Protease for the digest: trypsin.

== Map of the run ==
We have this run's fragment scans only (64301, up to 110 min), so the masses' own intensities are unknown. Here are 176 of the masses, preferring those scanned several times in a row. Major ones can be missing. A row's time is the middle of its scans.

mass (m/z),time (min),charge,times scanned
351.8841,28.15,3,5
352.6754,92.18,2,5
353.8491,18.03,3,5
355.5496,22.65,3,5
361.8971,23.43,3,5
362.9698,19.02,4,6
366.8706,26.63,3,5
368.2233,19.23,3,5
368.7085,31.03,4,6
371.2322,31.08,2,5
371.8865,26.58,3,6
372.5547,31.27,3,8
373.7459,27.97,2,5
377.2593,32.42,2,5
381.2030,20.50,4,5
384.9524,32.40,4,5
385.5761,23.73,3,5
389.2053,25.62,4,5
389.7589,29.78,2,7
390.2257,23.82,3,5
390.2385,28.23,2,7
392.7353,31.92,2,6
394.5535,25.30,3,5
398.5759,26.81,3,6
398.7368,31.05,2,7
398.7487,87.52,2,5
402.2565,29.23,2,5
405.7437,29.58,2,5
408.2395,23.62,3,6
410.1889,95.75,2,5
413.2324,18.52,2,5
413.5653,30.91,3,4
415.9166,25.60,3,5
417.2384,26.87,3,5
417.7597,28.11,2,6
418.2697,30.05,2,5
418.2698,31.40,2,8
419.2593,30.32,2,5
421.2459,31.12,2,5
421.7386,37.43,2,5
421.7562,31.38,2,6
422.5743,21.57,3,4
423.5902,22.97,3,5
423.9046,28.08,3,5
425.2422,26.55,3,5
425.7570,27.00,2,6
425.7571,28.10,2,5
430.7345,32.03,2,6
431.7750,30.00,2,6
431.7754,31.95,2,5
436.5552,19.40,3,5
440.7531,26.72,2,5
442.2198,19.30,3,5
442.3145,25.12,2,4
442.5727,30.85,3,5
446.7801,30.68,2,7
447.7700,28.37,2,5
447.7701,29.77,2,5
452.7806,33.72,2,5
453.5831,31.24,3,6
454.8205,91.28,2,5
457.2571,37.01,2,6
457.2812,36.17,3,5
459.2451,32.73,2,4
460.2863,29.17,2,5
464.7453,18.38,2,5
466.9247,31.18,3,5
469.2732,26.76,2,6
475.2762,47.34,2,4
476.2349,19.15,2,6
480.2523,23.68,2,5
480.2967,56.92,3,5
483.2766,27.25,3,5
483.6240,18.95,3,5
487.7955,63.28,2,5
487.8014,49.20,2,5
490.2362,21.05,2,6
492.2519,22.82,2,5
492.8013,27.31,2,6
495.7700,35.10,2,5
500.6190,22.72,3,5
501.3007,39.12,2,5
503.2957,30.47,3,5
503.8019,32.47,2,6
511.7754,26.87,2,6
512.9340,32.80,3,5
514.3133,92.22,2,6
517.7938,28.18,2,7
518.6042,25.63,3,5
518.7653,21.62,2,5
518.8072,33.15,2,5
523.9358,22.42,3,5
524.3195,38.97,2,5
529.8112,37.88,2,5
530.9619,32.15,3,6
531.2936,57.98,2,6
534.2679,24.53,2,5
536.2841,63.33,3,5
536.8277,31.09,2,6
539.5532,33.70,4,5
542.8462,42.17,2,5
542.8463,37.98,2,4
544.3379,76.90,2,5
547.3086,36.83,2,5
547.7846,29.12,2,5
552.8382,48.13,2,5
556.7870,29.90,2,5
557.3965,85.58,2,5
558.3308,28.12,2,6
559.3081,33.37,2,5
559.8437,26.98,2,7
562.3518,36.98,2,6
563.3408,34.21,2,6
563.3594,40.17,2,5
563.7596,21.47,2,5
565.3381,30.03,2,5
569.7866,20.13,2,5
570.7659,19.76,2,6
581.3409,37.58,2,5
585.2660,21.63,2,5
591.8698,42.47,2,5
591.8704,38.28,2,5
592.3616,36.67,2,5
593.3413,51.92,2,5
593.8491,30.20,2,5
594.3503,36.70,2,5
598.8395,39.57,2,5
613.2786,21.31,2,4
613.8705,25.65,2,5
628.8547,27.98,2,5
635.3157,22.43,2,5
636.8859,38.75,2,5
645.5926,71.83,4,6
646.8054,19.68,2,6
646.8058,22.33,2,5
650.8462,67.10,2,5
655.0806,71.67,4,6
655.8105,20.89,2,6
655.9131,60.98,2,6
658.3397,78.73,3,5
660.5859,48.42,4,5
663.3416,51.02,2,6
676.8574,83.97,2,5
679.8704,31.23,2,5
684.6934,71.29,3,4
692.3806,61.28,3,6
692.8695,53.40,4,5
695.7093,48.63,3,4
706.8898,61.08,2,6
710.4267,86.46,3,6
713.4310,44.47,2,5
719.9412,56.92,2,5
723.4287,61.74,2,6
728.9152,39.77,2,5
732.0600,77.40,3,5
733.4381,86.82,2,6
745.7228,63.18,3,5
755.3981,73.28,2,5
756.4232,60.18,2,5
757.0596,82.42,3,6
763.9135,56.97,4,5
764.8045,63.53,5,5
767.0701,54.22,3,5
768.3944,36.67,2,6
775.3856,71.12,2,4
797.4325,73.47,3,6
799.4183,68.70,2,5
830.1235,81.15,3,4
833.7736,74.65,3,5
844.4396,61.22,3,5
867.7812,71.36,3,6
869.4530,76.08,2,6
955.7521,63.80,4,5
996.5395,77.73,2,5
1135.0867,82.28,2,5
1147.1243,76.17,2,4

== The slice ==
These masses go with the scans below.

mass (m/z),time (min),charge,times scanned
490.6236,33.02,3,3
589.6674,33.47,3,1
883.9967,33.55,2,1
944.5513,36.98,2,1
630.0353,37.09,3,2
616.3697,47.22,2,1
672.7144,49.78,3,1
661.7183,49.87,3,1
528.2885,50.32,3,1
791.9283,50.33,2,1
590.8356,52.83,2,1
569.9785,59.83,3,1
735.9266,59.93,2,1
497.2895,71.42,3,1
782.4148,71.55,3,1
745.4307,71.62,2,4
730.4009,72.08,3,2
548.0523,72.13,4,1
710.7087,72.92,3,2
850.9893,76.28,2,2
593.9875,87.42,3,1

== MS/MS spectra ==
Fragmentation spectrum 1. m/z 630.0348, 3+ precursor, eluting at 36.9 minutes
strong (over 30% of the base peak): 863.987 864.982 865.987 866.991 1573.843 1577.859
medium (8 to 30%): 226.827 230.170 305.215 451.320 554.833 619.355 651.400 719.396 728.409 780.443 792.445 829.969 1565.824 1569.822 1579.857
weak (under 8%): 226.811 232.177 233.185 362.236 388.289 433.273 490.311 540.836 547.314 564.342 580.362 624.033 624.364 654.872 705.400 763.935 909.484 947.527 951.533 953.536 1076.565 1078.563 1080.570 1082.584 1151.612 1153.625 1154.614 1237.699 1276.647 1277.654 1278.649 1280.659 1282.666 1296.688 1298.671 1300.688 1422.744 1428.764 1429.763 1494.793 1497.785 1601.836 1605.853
Possible identities:
1) (tmtpro)-GANK(tmtpro)EEAEK(tmtpro) (confidence 99%)
Identified fragments: 305.22 -> cleaved tag | 362.24 -> b1 | 433.27 -> b2 | 451.32 -> y1 | 490.31 -> b4²⁺ | 547.31 -> b3 | 554.83 -> b5²⁺ | 580.36 -> y2 | 619.36 -> b6²⁺ | 624.03 -> p-H2O³⁺ | 624.36 -> p-NH3³⁺ | 651.40 -> y3 | 654.87 -> b7²⁺ | 719.40 -> b8²⁺ | 763.94 -> y8²⁺ | 780.44 -> y4 | 909.48 -> y5 | 1237.70 -> b6

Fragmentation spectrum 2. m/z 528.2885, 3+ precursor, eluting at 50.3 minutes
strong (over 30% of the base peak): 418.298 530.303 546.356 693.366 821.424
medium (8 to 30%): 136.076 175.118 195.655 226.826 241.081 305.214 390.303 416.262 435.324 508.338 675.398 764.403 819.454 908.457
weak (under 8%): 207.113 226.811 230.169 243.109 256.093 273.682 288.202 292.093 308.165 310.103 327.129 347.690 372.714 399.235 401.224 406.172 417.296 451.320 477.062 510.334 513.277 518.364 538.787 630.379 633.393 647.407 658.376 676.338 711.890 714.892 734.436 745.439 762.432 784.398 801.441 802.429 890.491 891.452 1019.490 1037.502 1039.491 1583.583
Possible identities:
1) (tmtpro)-IQESGAYNQLR (confidence 99%)
Identified fragments: 136.08 -> immonium Y | 175.12 -> y1 | 243.11 -> internal-NQ | 288.20 -> y2 | 305.21 -> cleaved tag | 390.30 -> a1 | 399.24 -> y3-NH3 | 406.17 -> internal-YNQ | 416.26 -> y3 | 418.30 -> b1 | 513.28 -> y4-NH3 | 518.36 -> a2 | 530.30 -> y4 | 546.36 -> b2 | 647.41 -> a3 | 658.38 -> b3-NH3 | 675.40 -> b3 | 676.34 -> y5-NH3 | 693.37 -> y5 | 734.44 -> a4 | 762.43 -> b4 | 764.40 -> y6 | 801.44 -> b5-H2O | 802.43 -> b5-NH3 | 819.45 -> b5 | 821.42 -> y7 | 890.49 -> b6 | 908.46 -> y8 | 1019.49 -> y9-H2O | 1037.50 -> y9

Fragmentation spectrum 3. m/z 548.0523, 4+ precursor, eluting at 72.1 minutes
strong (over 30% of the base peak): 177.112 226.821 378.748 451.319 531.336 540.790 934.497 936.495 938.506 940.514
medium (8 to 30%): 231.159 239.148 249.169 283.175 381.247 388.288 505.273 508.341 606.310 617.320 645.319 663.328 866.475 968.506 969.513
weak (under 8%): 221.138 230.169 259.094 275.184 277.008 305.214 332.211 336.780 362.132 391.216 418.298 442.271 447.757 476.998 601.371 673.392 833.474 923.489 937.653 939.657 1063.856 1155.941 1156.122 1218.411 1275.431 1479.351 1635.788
Possible identities:
1) (tmtpro)-HPQNLDAMIEEVGK(tmtpro) (confidence 99%)
Identified fragments: 305.21 -> cleaved tag | 391.22 -> b4²⁺ | 442.27 -> b1 | 447.76 -> b5²⁺ | 451.32 -> y1 | 505.27 -> b6²⁺ | 508.34 -> y2 | 540.79 -> b7²⁺ | 606.31 -> b8²⁺

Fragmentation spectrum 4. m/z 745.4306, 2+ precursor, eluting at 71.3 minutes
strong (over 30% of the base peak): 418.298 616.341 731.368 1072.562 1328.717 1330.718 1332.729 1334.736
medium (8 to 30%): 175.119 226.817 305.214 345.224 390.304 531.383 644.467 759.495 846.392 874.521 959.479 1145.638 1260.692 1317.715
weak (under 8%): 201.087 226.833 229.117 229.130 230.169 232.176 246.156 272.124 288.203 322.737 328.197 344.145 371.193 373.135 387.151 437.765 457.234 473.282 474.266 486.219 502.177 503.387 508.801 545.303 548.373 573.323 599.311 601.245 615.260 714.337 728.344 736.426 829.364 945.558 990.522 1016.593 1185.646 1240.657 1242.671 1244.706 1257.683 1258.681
Possible identities:
1) (tmtpro)-IIIDDAAEVAR (confidence 99%)
Identified fragments: 175.12 -> y1 | 201.09 -> internal-AE | 229.12 -> internal-ID | 229.13 -> y2-NH3 | 246.16 -> y2 | 272.12 -> internal-AAE | 305.21 -> cleaved tag | 328.20 -> y3-NH3 | 344.15 -> internal-IDD | 345.22 -> y3 | 371.19 -> internal-AAEV | 373.14 -> internal-DDAA | 387.15 -> internal-DAAE | 390.30 -> a1 | 418.30 -> b1 | 474.27 -> y4 | 503.39 -> a2 | 531.38 -> b2 | 545.30 -> y5 | 599.31 -> y6-NH3 | 616.34 -> y6 | 644.47 -> b3 | 714.34 -> y7-NH3 | 731.37 -> y7 | 736.43 -> p-H2O²⁺ | 759.50 -> b4 | 829.36 -> y8-NH3 | 846.39 -> y8 | 874.52 -> b5 | 945.56 -> b6 | 959.48 -> y9 | 1016.59 -> b7 | 1072.56 -> y10 | 1145.64 -> b8 | 1244.71 -> b9

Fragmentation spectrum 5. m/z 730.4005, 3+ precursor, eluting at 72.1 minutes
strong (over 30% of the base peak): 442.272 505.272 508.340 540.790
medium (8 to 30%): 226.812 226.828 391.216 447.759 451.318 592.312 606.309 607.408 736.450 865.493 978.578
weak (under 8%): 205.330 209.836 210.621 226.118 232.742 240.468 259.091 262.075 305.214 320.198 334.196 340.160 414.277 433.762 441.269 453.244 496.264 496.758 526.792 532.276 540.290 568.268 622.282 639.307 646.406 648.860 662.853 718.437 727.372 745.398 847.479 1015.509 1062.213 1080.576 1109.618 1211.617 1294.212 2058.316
Same neutral mass as scan 3, in a different charge state and at about the same time. Shared peaks include scan 3's b1, b4²⁺, b5²⁺, b6²⁺, b7²⁺, b8²⁺, y1 and y2.
Possible identities:
1) (tmtpro)-HPQNLDAMIEEVGK(tmtpro) (confidence 99%)
Identified fragments: 226.12 -> internal-PQ | 259.09 -> internal-EE | 305.21 -> cleaved tag | 334.20 -> b3²⁺ | 340.16 -> internal-PQN | 391.22 -> b4²⁺ | 414.28 -> a1 | 442.27 -> b1 | 447.76 -> b5²⁺ | 451.32 -> y1 | 453.24 -> internal-PQNL | 496.26 -> b6-H2O²⁺ | 496.76 -> b6-NH3²⁺ | 505.27 -> b6²⁺ | 508.34 -> y2 | 532.28 -> b7-NH3²⁺ | 540.79 -> b7²⁺ | 568.27 -> internal-PQNLD | 606.31 -> b8²⁺ | 607.41 -> y3 | 639.31 -> internal-PQNLDA | 662.85 -> b9²⁺ | 718.44 -> y4-H2O | 727.37 -> b10²⁺ | 736.45 -> y4 | 847.48 -> y5-H2O | 865.49 -> y5 | 978.58 -> y6 | 1080.58 -> b7 | 1109.62 -> y7 | 1211.62 -> b8

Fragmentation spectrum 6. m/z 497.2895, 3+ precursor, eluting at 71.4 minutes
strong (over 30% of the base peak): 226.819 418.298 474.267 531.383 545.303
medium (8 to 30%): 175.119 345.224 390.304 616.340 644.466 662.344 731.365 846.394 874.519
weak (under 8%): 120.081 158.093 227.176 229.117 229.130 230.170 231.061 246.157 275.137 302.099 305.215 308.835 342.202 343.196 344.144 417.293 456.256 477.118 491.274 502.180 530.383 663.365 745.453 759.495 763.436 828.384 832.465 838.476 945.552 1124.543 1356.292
Same neutral mass as scan 4, at another charge and at about the same time. The peaks in common include scan 4's y1, y2, y3, y4, y5, y6, y7 and y8.
Possible identities:
1) (tmtpro)-IIIDDAAEVAR (confidence 99%)
Identified fragments: 158.09 -> y1-NH3 | 175.12 -> y1 | 227.18 -> internal-II | 229.12 -> internal-ID | 229.13 -> y2-NH3 | 231.06 -> internal-DD | 246.16 -> y2 | 302.10 -> internal-DDA | 305.22 -> cleaved tag | 342.20 -> internal-IID | 344.14 -> internal-IDD | 345.22 -> y3 | 390.30 -> a1 | 418.30 -> b1 | 456.26 -> y4-H2O | 474.27 -> y4 | 531.38 -> b2 | 545.30 -> y5 | 616.34 -> y6 | 644.47 -> b3 | 731.37 -> y7 | 759.50 -> b4 | 828.38 -> y8-H2O | 846.39 -> y8 | 874.52 -> b5 | 945.55 -> b6

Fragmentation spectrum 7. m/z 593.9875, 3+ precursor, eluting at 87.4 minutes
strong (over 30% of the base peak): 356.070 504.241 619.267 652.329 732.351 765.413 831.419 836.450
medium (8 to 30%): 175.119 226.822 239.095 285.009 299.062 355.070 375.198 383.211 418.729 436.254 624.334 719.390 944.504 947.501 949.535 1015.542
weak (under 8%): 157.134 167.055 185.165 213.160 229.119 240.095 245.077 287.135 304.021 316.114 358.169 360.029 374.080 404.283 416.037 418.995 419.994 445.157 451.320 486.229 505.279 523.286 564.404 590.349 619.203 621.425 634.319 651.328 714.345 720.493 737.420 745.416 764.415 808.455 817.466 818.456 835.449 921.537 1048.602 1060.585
Possible identities:
1) (tmtpro)-MSEIAIVLDEAER (confidence 99%)
Identified fragments: 175.12 -> y1 | 185.17 -> internal-IV-CO | 213.16 -> internal-IV | 229.12 -> internal-LD | 245.08 -> internal-DE | 287.14 -> y2-NH3 | 316.11 -> internal-DEA | 358.17 -> y3-NH3 | 375.20 -> y3 | 436.25 -> b1 | 445.16 -> internal-DEAE | 486.23 -> y4-H2O | 504.24 -> y4 | 505.28 -> b2-H2O | 523.29 -> b2 | 619.27 -> y5 | 624.33 -> a3 | 634.32 -> b3-H2O | 652.33 -> b3 | 714.35 -> y6-H2O | 732.35 -> y6 | 737.42 -> a4 | 765.41 -> b4 | 808.46 -> a5 | 831.42 -> y7 | 836.45 -> b5 | 921.54 -> a6 | 944.50 -> y8 | 949.54 -> b6 | 1015.54 -> y9 | 1048.60 -> b7

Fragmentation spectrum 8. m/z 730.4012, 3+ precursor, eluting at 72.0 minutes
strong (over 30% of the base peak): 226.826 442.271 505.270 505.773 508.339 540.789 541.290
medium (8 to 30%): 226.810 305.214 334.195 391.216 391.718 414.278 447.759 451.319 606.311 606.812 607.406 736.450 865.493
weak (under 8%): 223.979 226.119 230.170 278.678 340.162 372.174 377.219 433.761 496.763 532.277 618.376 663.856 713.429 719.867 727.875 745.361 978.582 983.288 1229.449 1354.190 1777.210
Same neutral mass as scan 3, at another charge and at about the same time. Shared peaks include that scan's b1, b4²⁺, b5²⁺, b6²⁺, b7²⁺, b8²⁺, y1 and y2.
Possible identities:
1) (tmtpro)-HPQNLDAMIEEVGK(tmtpro) (confidence 99%)
Identified fragments: 226.12 -> internal-PQ | 305.21 -> cleaved tag | 334.20 -> b3²⁺ | 340.16 -> internal-PQN | 372.17 -> internal-IEE | 391.22 -> b4²⁺ | 414.28 -> a1 | 442.27 -> b1 | 447.76 -> b5²⁺ | 451.32 -> y1 | 496.76 -> b6-NH3²⁺ | 505.27 -> b6²⁺ | 505.77 -> b6²⁺+i | 508.34 -> y2 | 532.28 -> b7-NH3²⁺ | 540.79 -> b7²⁺ | 541.29 -> b7²⁺+i | 606.31 -> b8²⁺ | 607.41 -> y3 | 736.45 -> y4 | 865.49 -> y5 | 978.58 -> y6

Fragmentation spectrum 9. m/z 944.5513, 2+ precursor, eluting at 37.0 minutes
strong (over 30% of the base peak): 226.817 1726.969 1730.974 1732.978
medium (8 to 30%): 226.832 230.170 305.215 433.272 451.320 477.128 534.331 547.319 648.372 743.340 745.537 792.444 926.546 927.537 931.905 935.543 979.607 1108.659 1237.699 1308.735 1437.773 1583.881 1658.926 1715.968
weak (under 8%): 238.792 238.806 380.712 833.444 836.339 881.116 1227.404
The same neutral mass as scan 1, in a different charge state and at about the same time. The peaks in common include scan 1's b2, b3, b6 and y1.
Possible identities:
1) (tmtpro)-GANK(tmtpro)EEAEK(tmtpro) (confidence 99%)
Identified fragments: 305.22 -> cleaved tag | 433.27 -> b2 | 451.32 -> y1 | 547.32 -> b3 | 935.54 -> p-H2O²⁺ | 979.61 -> b4 | 1108.66 -> b5 | 1237.70 -> b6 | 1308.74 -> b7 | 1437.77 -> b8

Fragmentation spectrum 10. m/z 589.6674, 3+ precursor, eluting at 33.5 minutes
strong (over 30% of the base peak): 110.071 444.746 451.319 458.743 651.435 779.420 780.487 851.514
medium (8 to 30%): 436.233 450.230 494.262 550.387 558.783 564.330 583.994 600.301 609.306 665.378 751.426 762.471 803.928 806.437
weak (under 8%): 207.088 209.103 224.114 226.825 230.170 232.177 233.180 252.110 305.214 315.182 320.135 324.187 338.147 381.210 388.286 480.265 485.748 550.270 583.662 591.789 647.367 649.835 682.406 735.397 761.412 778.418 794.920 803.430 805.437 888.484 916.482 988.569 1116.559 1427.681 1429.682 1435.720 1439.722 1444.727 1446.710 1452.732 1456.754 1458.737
Possible identities:
1) (tmtpro)-TGTTNHAETVK(tmtpro) (confidence 99%)
Identified fragments: 110.07 -> immonium H | 209.10 -> internal-HA | 224.11 -> internal-NH-CO | 252.11 -> internal-NH | 305.21 -> cleaved tag | 320.14 -> internal-HAE-H2O | 338.15 -> internal-HAE | 450.23 -> b6-NH3²⁺ | 451.32 -> y1 | 458.74 -> b6²⁺ | 485.75 -> b7-NH3²⁺ | 494.26 -> b7²⁺ | 550.27 -> b8-NH3²⁺ | 550.39 -> y2 | 558.78 -> b8²⁺ | 564.33 -> b3 | 583.66 -> p-H2O³⁺ | 583.99 -> p-NH3³⁺ | 600.30 -> b9-H2O²⁺ | 609.31 -> b9²⁺ | 647.37 -> b4-H2O | 649.84 -> b10-H2O²⁺ | 651.44 -> y3 | 665.38 -> b4 | 751.43 -> a5 | 761.41 -> b5-H2O | 762.47 -> y4-H2O | 779.42 -> b5 | 851.51 -> y5 | 888.48 -> a6 | 916.48 -> b6 | 988.57 -> y6 | 1116.56 -> b8

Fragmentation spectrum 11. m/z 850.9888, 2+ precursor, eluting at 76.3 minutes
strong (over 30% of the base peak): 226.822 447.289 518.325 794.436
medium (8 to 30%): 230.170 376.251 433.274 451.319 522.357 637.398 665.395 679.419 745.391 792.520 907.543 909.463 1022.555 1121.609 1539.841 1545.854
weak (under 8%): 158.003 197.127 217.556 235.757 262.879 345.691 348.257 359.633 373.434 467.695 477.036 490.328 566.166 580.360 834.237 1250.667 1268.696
Possible identities:
1) (tmtpro)-QFVDDLVEK(tmtpro) (confidence 99%)
Identified fragments: 433.27 -> b1 | 451.32 -> y1 | 580.36 -> y2 | 679.42 -> b3 | 792.52 -> y4 | 794.44 -> b4 | 907.54 -> y5 | 909.46 -> b5 | 1022.56 -> b6 | 1121.61 -> b7 | 1250.67 -> b8 | 1268.70 -> y8

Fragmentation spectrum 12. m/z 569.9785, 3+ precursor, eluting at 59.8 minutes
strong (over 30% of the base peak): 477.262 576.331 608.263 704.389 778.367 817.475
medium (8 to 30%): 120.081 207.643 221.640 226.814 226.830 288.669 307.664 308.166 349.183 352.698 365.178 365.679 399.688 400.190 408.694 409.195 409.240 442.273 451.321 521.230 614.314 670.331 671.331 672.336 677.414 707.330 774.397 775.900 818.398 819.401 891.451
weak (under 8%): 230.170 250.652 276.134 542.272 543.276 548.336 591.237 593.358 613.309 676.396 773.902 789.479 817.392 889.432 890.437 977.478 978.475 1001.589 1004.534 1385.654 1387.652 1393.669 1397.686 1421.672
Possible identities:
1) (tmtpro)-GDVQLIAVSGDSSR (confidence 99%)
Identified fragments: 349.18 -> y3 | 477.26 -> b2 | 521.23 -> y5 | 548.34 -> a3 | 576.33 -> b3 | 591.24 -> y6-NH3 | 608.26 -> y6 | 676.40 -> a4 | 704.39 -> b4 | 707.33 -> y7 | 778.37 -> y8 | 789.48 -> a5 | 817.48 -> b5 | 891.45 -> y9 | 1001.59 -> b7 | 1004.53 -> y10

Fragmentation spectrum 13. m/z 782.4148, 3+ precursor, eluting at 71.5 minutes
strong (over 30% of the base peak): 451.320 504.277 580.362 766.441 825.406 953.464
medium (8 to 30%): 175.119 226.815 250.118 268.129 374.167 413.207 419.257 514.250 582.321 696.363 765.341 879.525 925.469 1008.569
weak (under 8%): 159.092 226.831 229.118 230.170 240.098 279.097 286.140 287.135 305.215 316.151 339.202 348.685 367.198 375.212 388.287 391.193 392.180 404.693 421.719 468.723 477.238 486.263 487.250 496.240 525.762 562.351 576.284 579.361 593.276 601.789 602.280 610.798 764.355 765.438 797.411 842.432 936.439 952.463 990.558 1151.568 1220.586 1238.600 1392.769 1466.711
Possible identities:
1) (tmtpro)-NYNEQPTSVELWEK(tmtpro) (confidence 99%)
Identified fragments: 159.09 -> immonium W | 229.12 -> internal-VE | 268.13 -> internal-PTS-H2O | 286.14 -> internal-PTS | 305.22 -> cleaved tag | 316.15 -> internal-SVE | 375.21 -> y3-NH3²⁺ | 419.26 -> b1 | 451.32 -> y1 | 514.25 -> internal-PTSVE | 562.35 -> y2-H2O | 580.36 -> y2 | 582.32 -> b2 | 696.36 -> b3 | 766.44 -> y3 | 797.41 -> a4 | 825.41 -> b4 | 879.53 -> y4 | 925.47 -> a5 | 936.44 -> b5-NH3 | 953.46 -> b5 | 990.56 -> y5-H2O | 1008.57 -> y5 | 1151.57 -> b7 | 1220.59 -> b8-H2O | 1238.60 -> b8 | 1392.77 -> y9 | 1466.71 -> b10

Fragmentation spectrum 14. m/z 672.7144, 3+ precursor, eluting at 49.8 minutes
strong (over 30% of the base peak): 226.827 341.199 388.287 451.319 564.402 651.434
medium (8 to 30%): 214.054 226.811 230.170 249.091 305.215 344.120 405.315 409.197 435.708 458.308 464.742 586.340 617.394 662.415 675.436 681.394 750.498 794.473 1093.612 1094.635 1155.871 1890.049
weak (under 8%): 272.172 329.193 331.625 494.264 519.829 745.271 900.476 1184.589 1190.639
Possible identities:
1) TM(ox)K(tmtpro)LEGGNDVSLK(tmtpro) (confidence 99%)
Identified fragments: 249.09 -> b2 | 305.22 -> cleaved tag | 341.20 -> b3²⁺ | 344.12 -> internal-GGND | 451.32 -> y1 | 564.40 -> y2 | 617.39 -> b3-CH4SO | 651.43 -> y3 | 675.44 -> internal-K(tmtpro)LE | 681.39 -> b3 | 750.50 -> y4 | 794.47 -> b4 | 1093.61 -> y8

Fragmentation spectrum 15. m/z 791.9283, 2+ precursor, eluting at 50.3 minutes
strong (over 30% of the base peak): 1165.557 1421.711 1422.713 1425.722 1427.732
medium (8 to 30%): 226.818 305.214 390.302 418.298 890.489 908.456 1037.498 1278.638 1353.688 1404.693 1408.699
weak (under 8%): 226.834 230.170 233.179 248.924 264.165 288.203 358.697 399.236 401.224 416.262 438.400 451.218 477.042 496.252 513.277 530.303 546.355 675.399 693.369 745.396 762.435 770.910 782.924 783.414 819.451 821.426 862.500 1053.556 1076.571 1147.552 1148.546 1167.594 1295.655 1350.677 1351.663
The same neutral mass as scan 2, at another charge and at about the same time. Recurring here: scan 2's b6, y2, y3, y4, y5, y7, y8 and y9.
Possible identities:
1) (tmtpro)-IQESGAYNQLR (confidence 99%)
Identified fragments: 288.20 -> y2 | 305.21 -> cleaved tag | 390.30 -> a1 | 399.24 -> y3-NH3 | 416.26 -> y3 | 418.30 -> b1 | 513.28 -> y4-NH3 | 530.30 -> y4 | 546.36 -> b2 | 675.40 -> b3 | 693.37 -> y5 | 762.44 -> b4 | 782.92 -> p-H2O²⁺ | 783.41 -> p-NH3²⁺ | 819.45 -> b5 | 821.43 -> y7 | 862.50 -> a6 | 890.49 -> b6 | 908.46 -> y8 | 1037.50 -> y9 | 1053.56 -> b7 | 1147.55 -> y10-H2O | 1165.56 -> y10 | 1167.59 -> b8 | 1278.64 -> b9-NH3 | 1295.66 -> b9

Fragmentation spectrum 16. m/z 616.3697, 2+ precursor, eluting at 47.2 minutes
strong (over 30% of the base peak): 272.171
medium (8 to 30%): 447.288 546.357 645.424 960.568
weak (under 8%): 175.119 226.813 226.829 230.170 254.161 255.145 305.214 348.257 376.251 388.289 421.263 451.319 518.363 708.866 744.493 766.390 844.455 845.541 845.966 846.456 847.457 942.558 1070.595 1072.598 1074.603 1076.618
Possible identities:
1) (tmtpro)-AAVVVTDPR (confidence 99%)
Identified fragments: 175.12 -> y1 | 254.16 -> y2-H2O | 255.15 -> y2-NH3 | 272.17 -> y2 | 305.21 -> cleaved tag | 348.26 -> a1 | 376.25 -> b1 | 447.29 -> b2 | 518.36 -> a3 | 546.36 -> b3 | 645.42 -> b4 | 744.49 -> b5 | 845.54 -> b6 | 942.56 -> b7-H2O | 960.57 -> b7

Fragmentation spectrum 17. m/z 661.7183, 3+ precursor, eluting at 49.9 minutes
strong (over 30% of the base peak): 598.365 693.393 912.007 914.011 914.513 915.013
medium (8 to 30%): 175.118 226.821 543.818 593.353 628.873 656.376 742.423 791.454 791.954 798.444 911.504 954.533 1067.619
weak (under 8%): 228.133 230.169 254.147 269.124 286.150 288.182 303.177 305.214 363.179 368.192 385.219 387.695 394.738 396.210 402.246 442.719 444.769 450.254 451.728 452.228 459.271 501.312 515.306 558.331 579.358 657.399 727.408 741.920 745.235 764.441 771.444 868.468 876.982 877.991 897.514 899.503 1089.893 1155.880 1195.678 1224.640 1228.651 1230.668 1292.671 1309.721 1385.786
Possible identities:
1) (tmtpro)-NRVNQLGVAEPVVQR (confidence 99%)
Identified fragments: 175.12 -> y1 | 228.13 -> internal-VQ | 286.15 -> y2-NH3 | 288.18 -> b2²⁺ | 303.18 -> y2 | 305.21 -> cleaved tag | 385.22 -> y3-NH3 | 394.74 -> b4²⁺ | 402.25 -> y3 | 450.25 -> b5-NH3²⁺ | 501.31 -> y4 | 515.31 -> b6²⁺ | 543.82 -> b7²⁺ | 558.33 -> b2-NH3 | 593.35 -> b8²⁺ | 598.37 -> y5 | 628.87 -> b9²⁺ | 657.40 -> b3-NH3 | 693.39 -> b10²⁺ | 727.41 -> y6 | 741.92 -> b11²⁺ | 771.44 -> b4-NH3 | 791.45 -> b12²⁺ | 791.95 -> b12²⁺+i | 798.44 -> y7 | 897.51 -> y8 | 899.50 -> b5-NH3 | 954.53 -> y9 | 1067.62 -> y10 | 1195.68 -> y11 | 1309.72 -> y12 | 1385.79 -> b10

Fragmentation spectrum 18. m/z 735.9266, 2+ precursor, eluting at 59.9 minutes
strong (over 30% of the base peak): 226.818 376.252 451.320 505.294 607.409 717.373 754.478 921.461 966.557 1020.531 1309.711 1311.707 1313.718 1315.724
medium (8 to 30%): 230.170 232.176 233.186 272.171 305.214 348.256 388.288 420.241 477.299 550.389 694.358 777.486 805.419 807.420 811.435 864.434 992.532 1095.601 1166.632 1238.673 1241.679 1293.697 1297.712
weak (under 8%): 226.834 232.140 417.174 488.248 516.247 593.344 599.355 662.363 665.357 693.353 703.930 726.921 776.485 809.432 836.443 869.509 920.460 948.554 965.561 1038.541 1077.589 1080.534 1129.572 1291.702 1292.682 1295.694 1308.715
Possible identities:
1) (tmtpro)-AEPDFGVK(tmtpro) (confidence 99%)
Identified fragments: 305.21 -> cleaved tag | 348.26 -> a1 | 376.25 -> b1 | 417.17 -> internal-PDFG | 451.32 -> y1 | 477.30 -> a2 | 505.29 -> b2 | 516.25 -> internal-PDFGV | 550.39 -> y2 | 607.41 -> y3 | 717.37 -> b4 | 726.92 -> p-H2O²⁺ | 754.48 -> y4 | 836.44 -> a5 | 864.43 -> b5 | 869.51 -> y5 | 921.46 -> b6 | 948.55 -> y6-H2O | 966.56 -> y6 | 992.53 -> a7 | 1020.53 -> b7 | 1077.59 -> y7-H2O | 1095.60 -> y7

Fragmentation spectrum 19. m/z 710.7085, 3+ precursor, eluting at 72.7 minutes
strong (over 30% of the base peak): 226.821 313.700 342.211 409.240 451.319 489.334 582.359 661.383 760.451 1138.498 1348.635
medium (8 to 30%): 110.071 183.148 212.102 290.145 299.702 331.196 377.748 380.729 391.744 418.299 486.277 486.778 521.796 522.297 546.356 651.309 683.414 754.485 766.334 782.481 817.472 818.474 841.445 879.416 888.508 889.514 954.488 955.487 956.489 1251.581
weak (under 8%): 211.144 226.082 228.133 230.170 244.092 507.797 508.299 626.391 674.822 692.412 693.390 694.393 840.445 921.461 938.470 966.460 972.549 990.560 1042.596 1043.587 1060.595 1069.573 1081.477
Possible identities:
1) (tmtpro)-IAHGVPIGSDIDFVDDR (confidence 99%)
Identified fragments: 110.07 -> immonium H | 183.15 -> internal-PI-CO | 211.14 -> internal-PI | 290.15 -> y2 | 313.70 -> b3²⁺ | 342.21 -> b4²⁺ | 391.74 -> b5²⁺ | 418.30 -> b1 | 489.33 -> b2 | 626.39 -> b3 | 651.31 -> y5 | 674.82 -> y12²⁺ | 683.41 -> b4 | 754.49 -> a5 | 766.33 -> y6 | 782.48 -> b5 | 879.42 -> y7 | 1081.48 -> y9 | 1138.50 -> y10 | 1251.58 -> y11 | 1348.64 -> y12
Probable second peptide in the scan: (tmtpro)-GALDVGATAINEEMK(tmtpro) (3+, m/z 709.72): 451.32 -> y1 | 546.36 -> b3 | 582.36 -> y2 | 661.38 -> b4 | 760.45 -> b5 | 817.47 -> b6 | 840.45 -> y4 | 888.51 -> b7 | 954.49 -> y5 | 1060.60 -> b9

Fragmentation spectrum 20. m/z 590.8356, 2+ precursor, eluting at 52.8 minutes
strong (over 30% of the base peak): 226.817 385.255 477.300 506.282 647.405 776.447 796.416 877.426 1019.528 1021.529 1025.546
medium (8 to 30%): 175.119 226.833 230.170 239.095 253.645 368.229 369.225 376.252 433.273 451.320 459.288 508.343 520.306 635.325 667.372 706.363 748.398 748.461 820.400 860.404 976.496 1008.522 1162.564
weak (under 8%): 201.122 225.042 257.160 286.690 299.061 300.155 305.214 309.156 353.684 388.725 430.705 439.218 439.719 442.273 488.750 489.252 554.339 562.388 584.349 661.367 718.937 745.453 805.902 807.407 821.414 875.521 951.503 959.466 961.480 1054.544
Possible identities:
1) (tmtpro)-QSFEPLR (confidence 90%)
Identified fragments: 175.12 -> y1 | 305.21 -> cleaved tag | 368.23 -> y3-NH3 | 385.26 -> y3 | 433.27 -> b1 | 520.31 -> b2 | 661.37 -> y5 | 667.37 -> b3 | 748.40 -> y6 | 796.42 -> b4

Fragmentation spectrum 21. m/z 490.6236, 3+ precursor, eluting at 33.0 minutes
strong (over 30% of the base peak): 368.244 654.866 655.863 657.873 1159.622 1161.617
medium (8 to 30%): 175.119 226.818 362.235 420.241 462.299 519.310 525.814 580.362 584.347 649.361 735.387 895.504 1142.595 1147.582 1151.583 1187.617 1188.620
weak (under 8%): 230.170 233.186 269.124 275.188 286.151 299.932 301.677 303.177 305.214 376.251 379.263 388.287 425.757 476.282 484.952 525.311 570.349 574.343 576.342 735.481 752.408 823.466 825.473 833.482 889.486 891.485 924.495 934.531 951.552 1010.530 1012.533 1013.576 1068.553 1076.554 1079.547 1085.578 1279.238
Possible identities:
1) (tmtpro)-DVTDK(tmtpro)QR (confidence 99%)
Identified fragments: 175.12 -> y1 | 286.15 -> y2-NH3 | 303.18 -> y2 | 305.21 -> cleaved tag | 368.24 -> y3²⁺ | 420.24 -> b1 | 425.76 -> y4²⁺ | 476.28 -> y5²⁺ | 484.95 -> p-NH3³⁺ | 519.31 -> b2 | 525.81 -> y6²⁺ | 584.35 -> b5²⁺ | 735.39 -> b4 | 735.48 -> y3 | 833.48 -> y4-NH3 | 934.53 -> y5-NH3 | 951.55 -> y5

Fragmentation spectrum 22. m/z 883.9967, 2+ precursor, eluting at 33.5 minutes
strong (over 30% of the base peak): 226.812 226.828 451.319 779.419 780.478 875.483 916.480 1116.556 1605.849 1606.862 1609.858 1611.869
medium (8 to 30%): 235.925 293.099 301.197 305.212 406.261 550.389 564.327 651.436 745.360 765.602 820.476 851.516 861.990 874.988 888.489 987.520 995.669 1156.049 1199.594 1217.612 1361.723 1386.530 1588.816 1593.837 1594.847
Same neutral mass as scan 10, at another charge and at about the same time. Recurring here: scan 10's b3, b5, b6, b8, y1, y2, y3 and y5.
Possible identities:
1) (tmtpro)-TGTTNHAETVK(tmtpro) (confidence 99%)
Identified fragments: 305.21 -> cleaved tag | 406.26 -> b1 | 451.32 -> y1 | 550.39 -> y2 | 564.33 -> b3 | 651.44 -> y3 | 779.42 -> b5 | 780.48 -> y4 | 851.52 -> y5 | 874.99 -> p-H2O²⁺ | 875.48 -> p-NH3²⁺ | 888.49 -> a6 | 916.48 -> b6 | 987.52 -> b7 | 1116.56 -> b8 | 1199.59 -> b9-H2O | 1217.61 -> b9 | 1361.72 -> y10

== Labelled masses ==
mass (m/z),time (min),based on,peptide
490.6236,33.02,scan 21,(tmtpro)-DVTDK(tmtpro)QR
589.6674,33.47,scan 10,(tmtpro)-TGTTNHAETVK(tmtpro)
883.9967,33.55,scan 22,(tmtpro)-TGTTNHAETVK(tmtpro)
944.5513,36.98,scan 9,(tmtpro)-GANK(tmtpro)EEAEK(tmtpro)
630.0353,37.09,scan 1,(tmtpro)-GANK(tmtpro)EEAEK(tmtpro)
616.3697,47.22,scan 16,(tmtpro)-AAVVVTDPR
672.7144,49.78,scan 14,TM(ox)K(tmtpro)LEGGNDVSLK(tmtpro)
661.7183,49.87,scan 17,(tmtpro)-NRVNQLGVAEPVVQR
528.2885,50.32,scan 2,(tmtpro)-IQESGAYNQLR
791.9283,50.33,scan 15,(tmtpro)-IQESGAYNQLR
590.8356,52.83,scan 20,(tmtpro)-QSFEPLR
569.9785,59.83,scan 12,(tmtpro)-GDVQLIAVSGDSSR
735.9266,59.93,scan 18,(tmtpro)-AEPDFGVK(tmtpro)
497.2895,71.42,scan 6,(tmtpro)-IIIDDAAEVAR
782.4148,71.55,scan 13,(tmtpro)-NYNEQPTSVELWEK(tmtpro)
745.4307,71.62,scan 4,(tmtpro)-IIIDDAAEVAR
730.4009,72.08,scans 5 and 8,(tmtpro)-HPQNLDAMIEEVGK(tmtpro)
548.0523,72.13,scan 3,(tmtpro)-HPQNLDAMIEEVGK(tmtpro)
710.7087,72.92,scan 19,(tmtpro)-IAHGVPIGSDIDFVDDR
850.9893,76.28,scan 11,(tmtpro)-QFVDDLVEK(tmtpro)
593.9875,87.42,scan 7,(tmtpro)-MSEIAIVLDEAER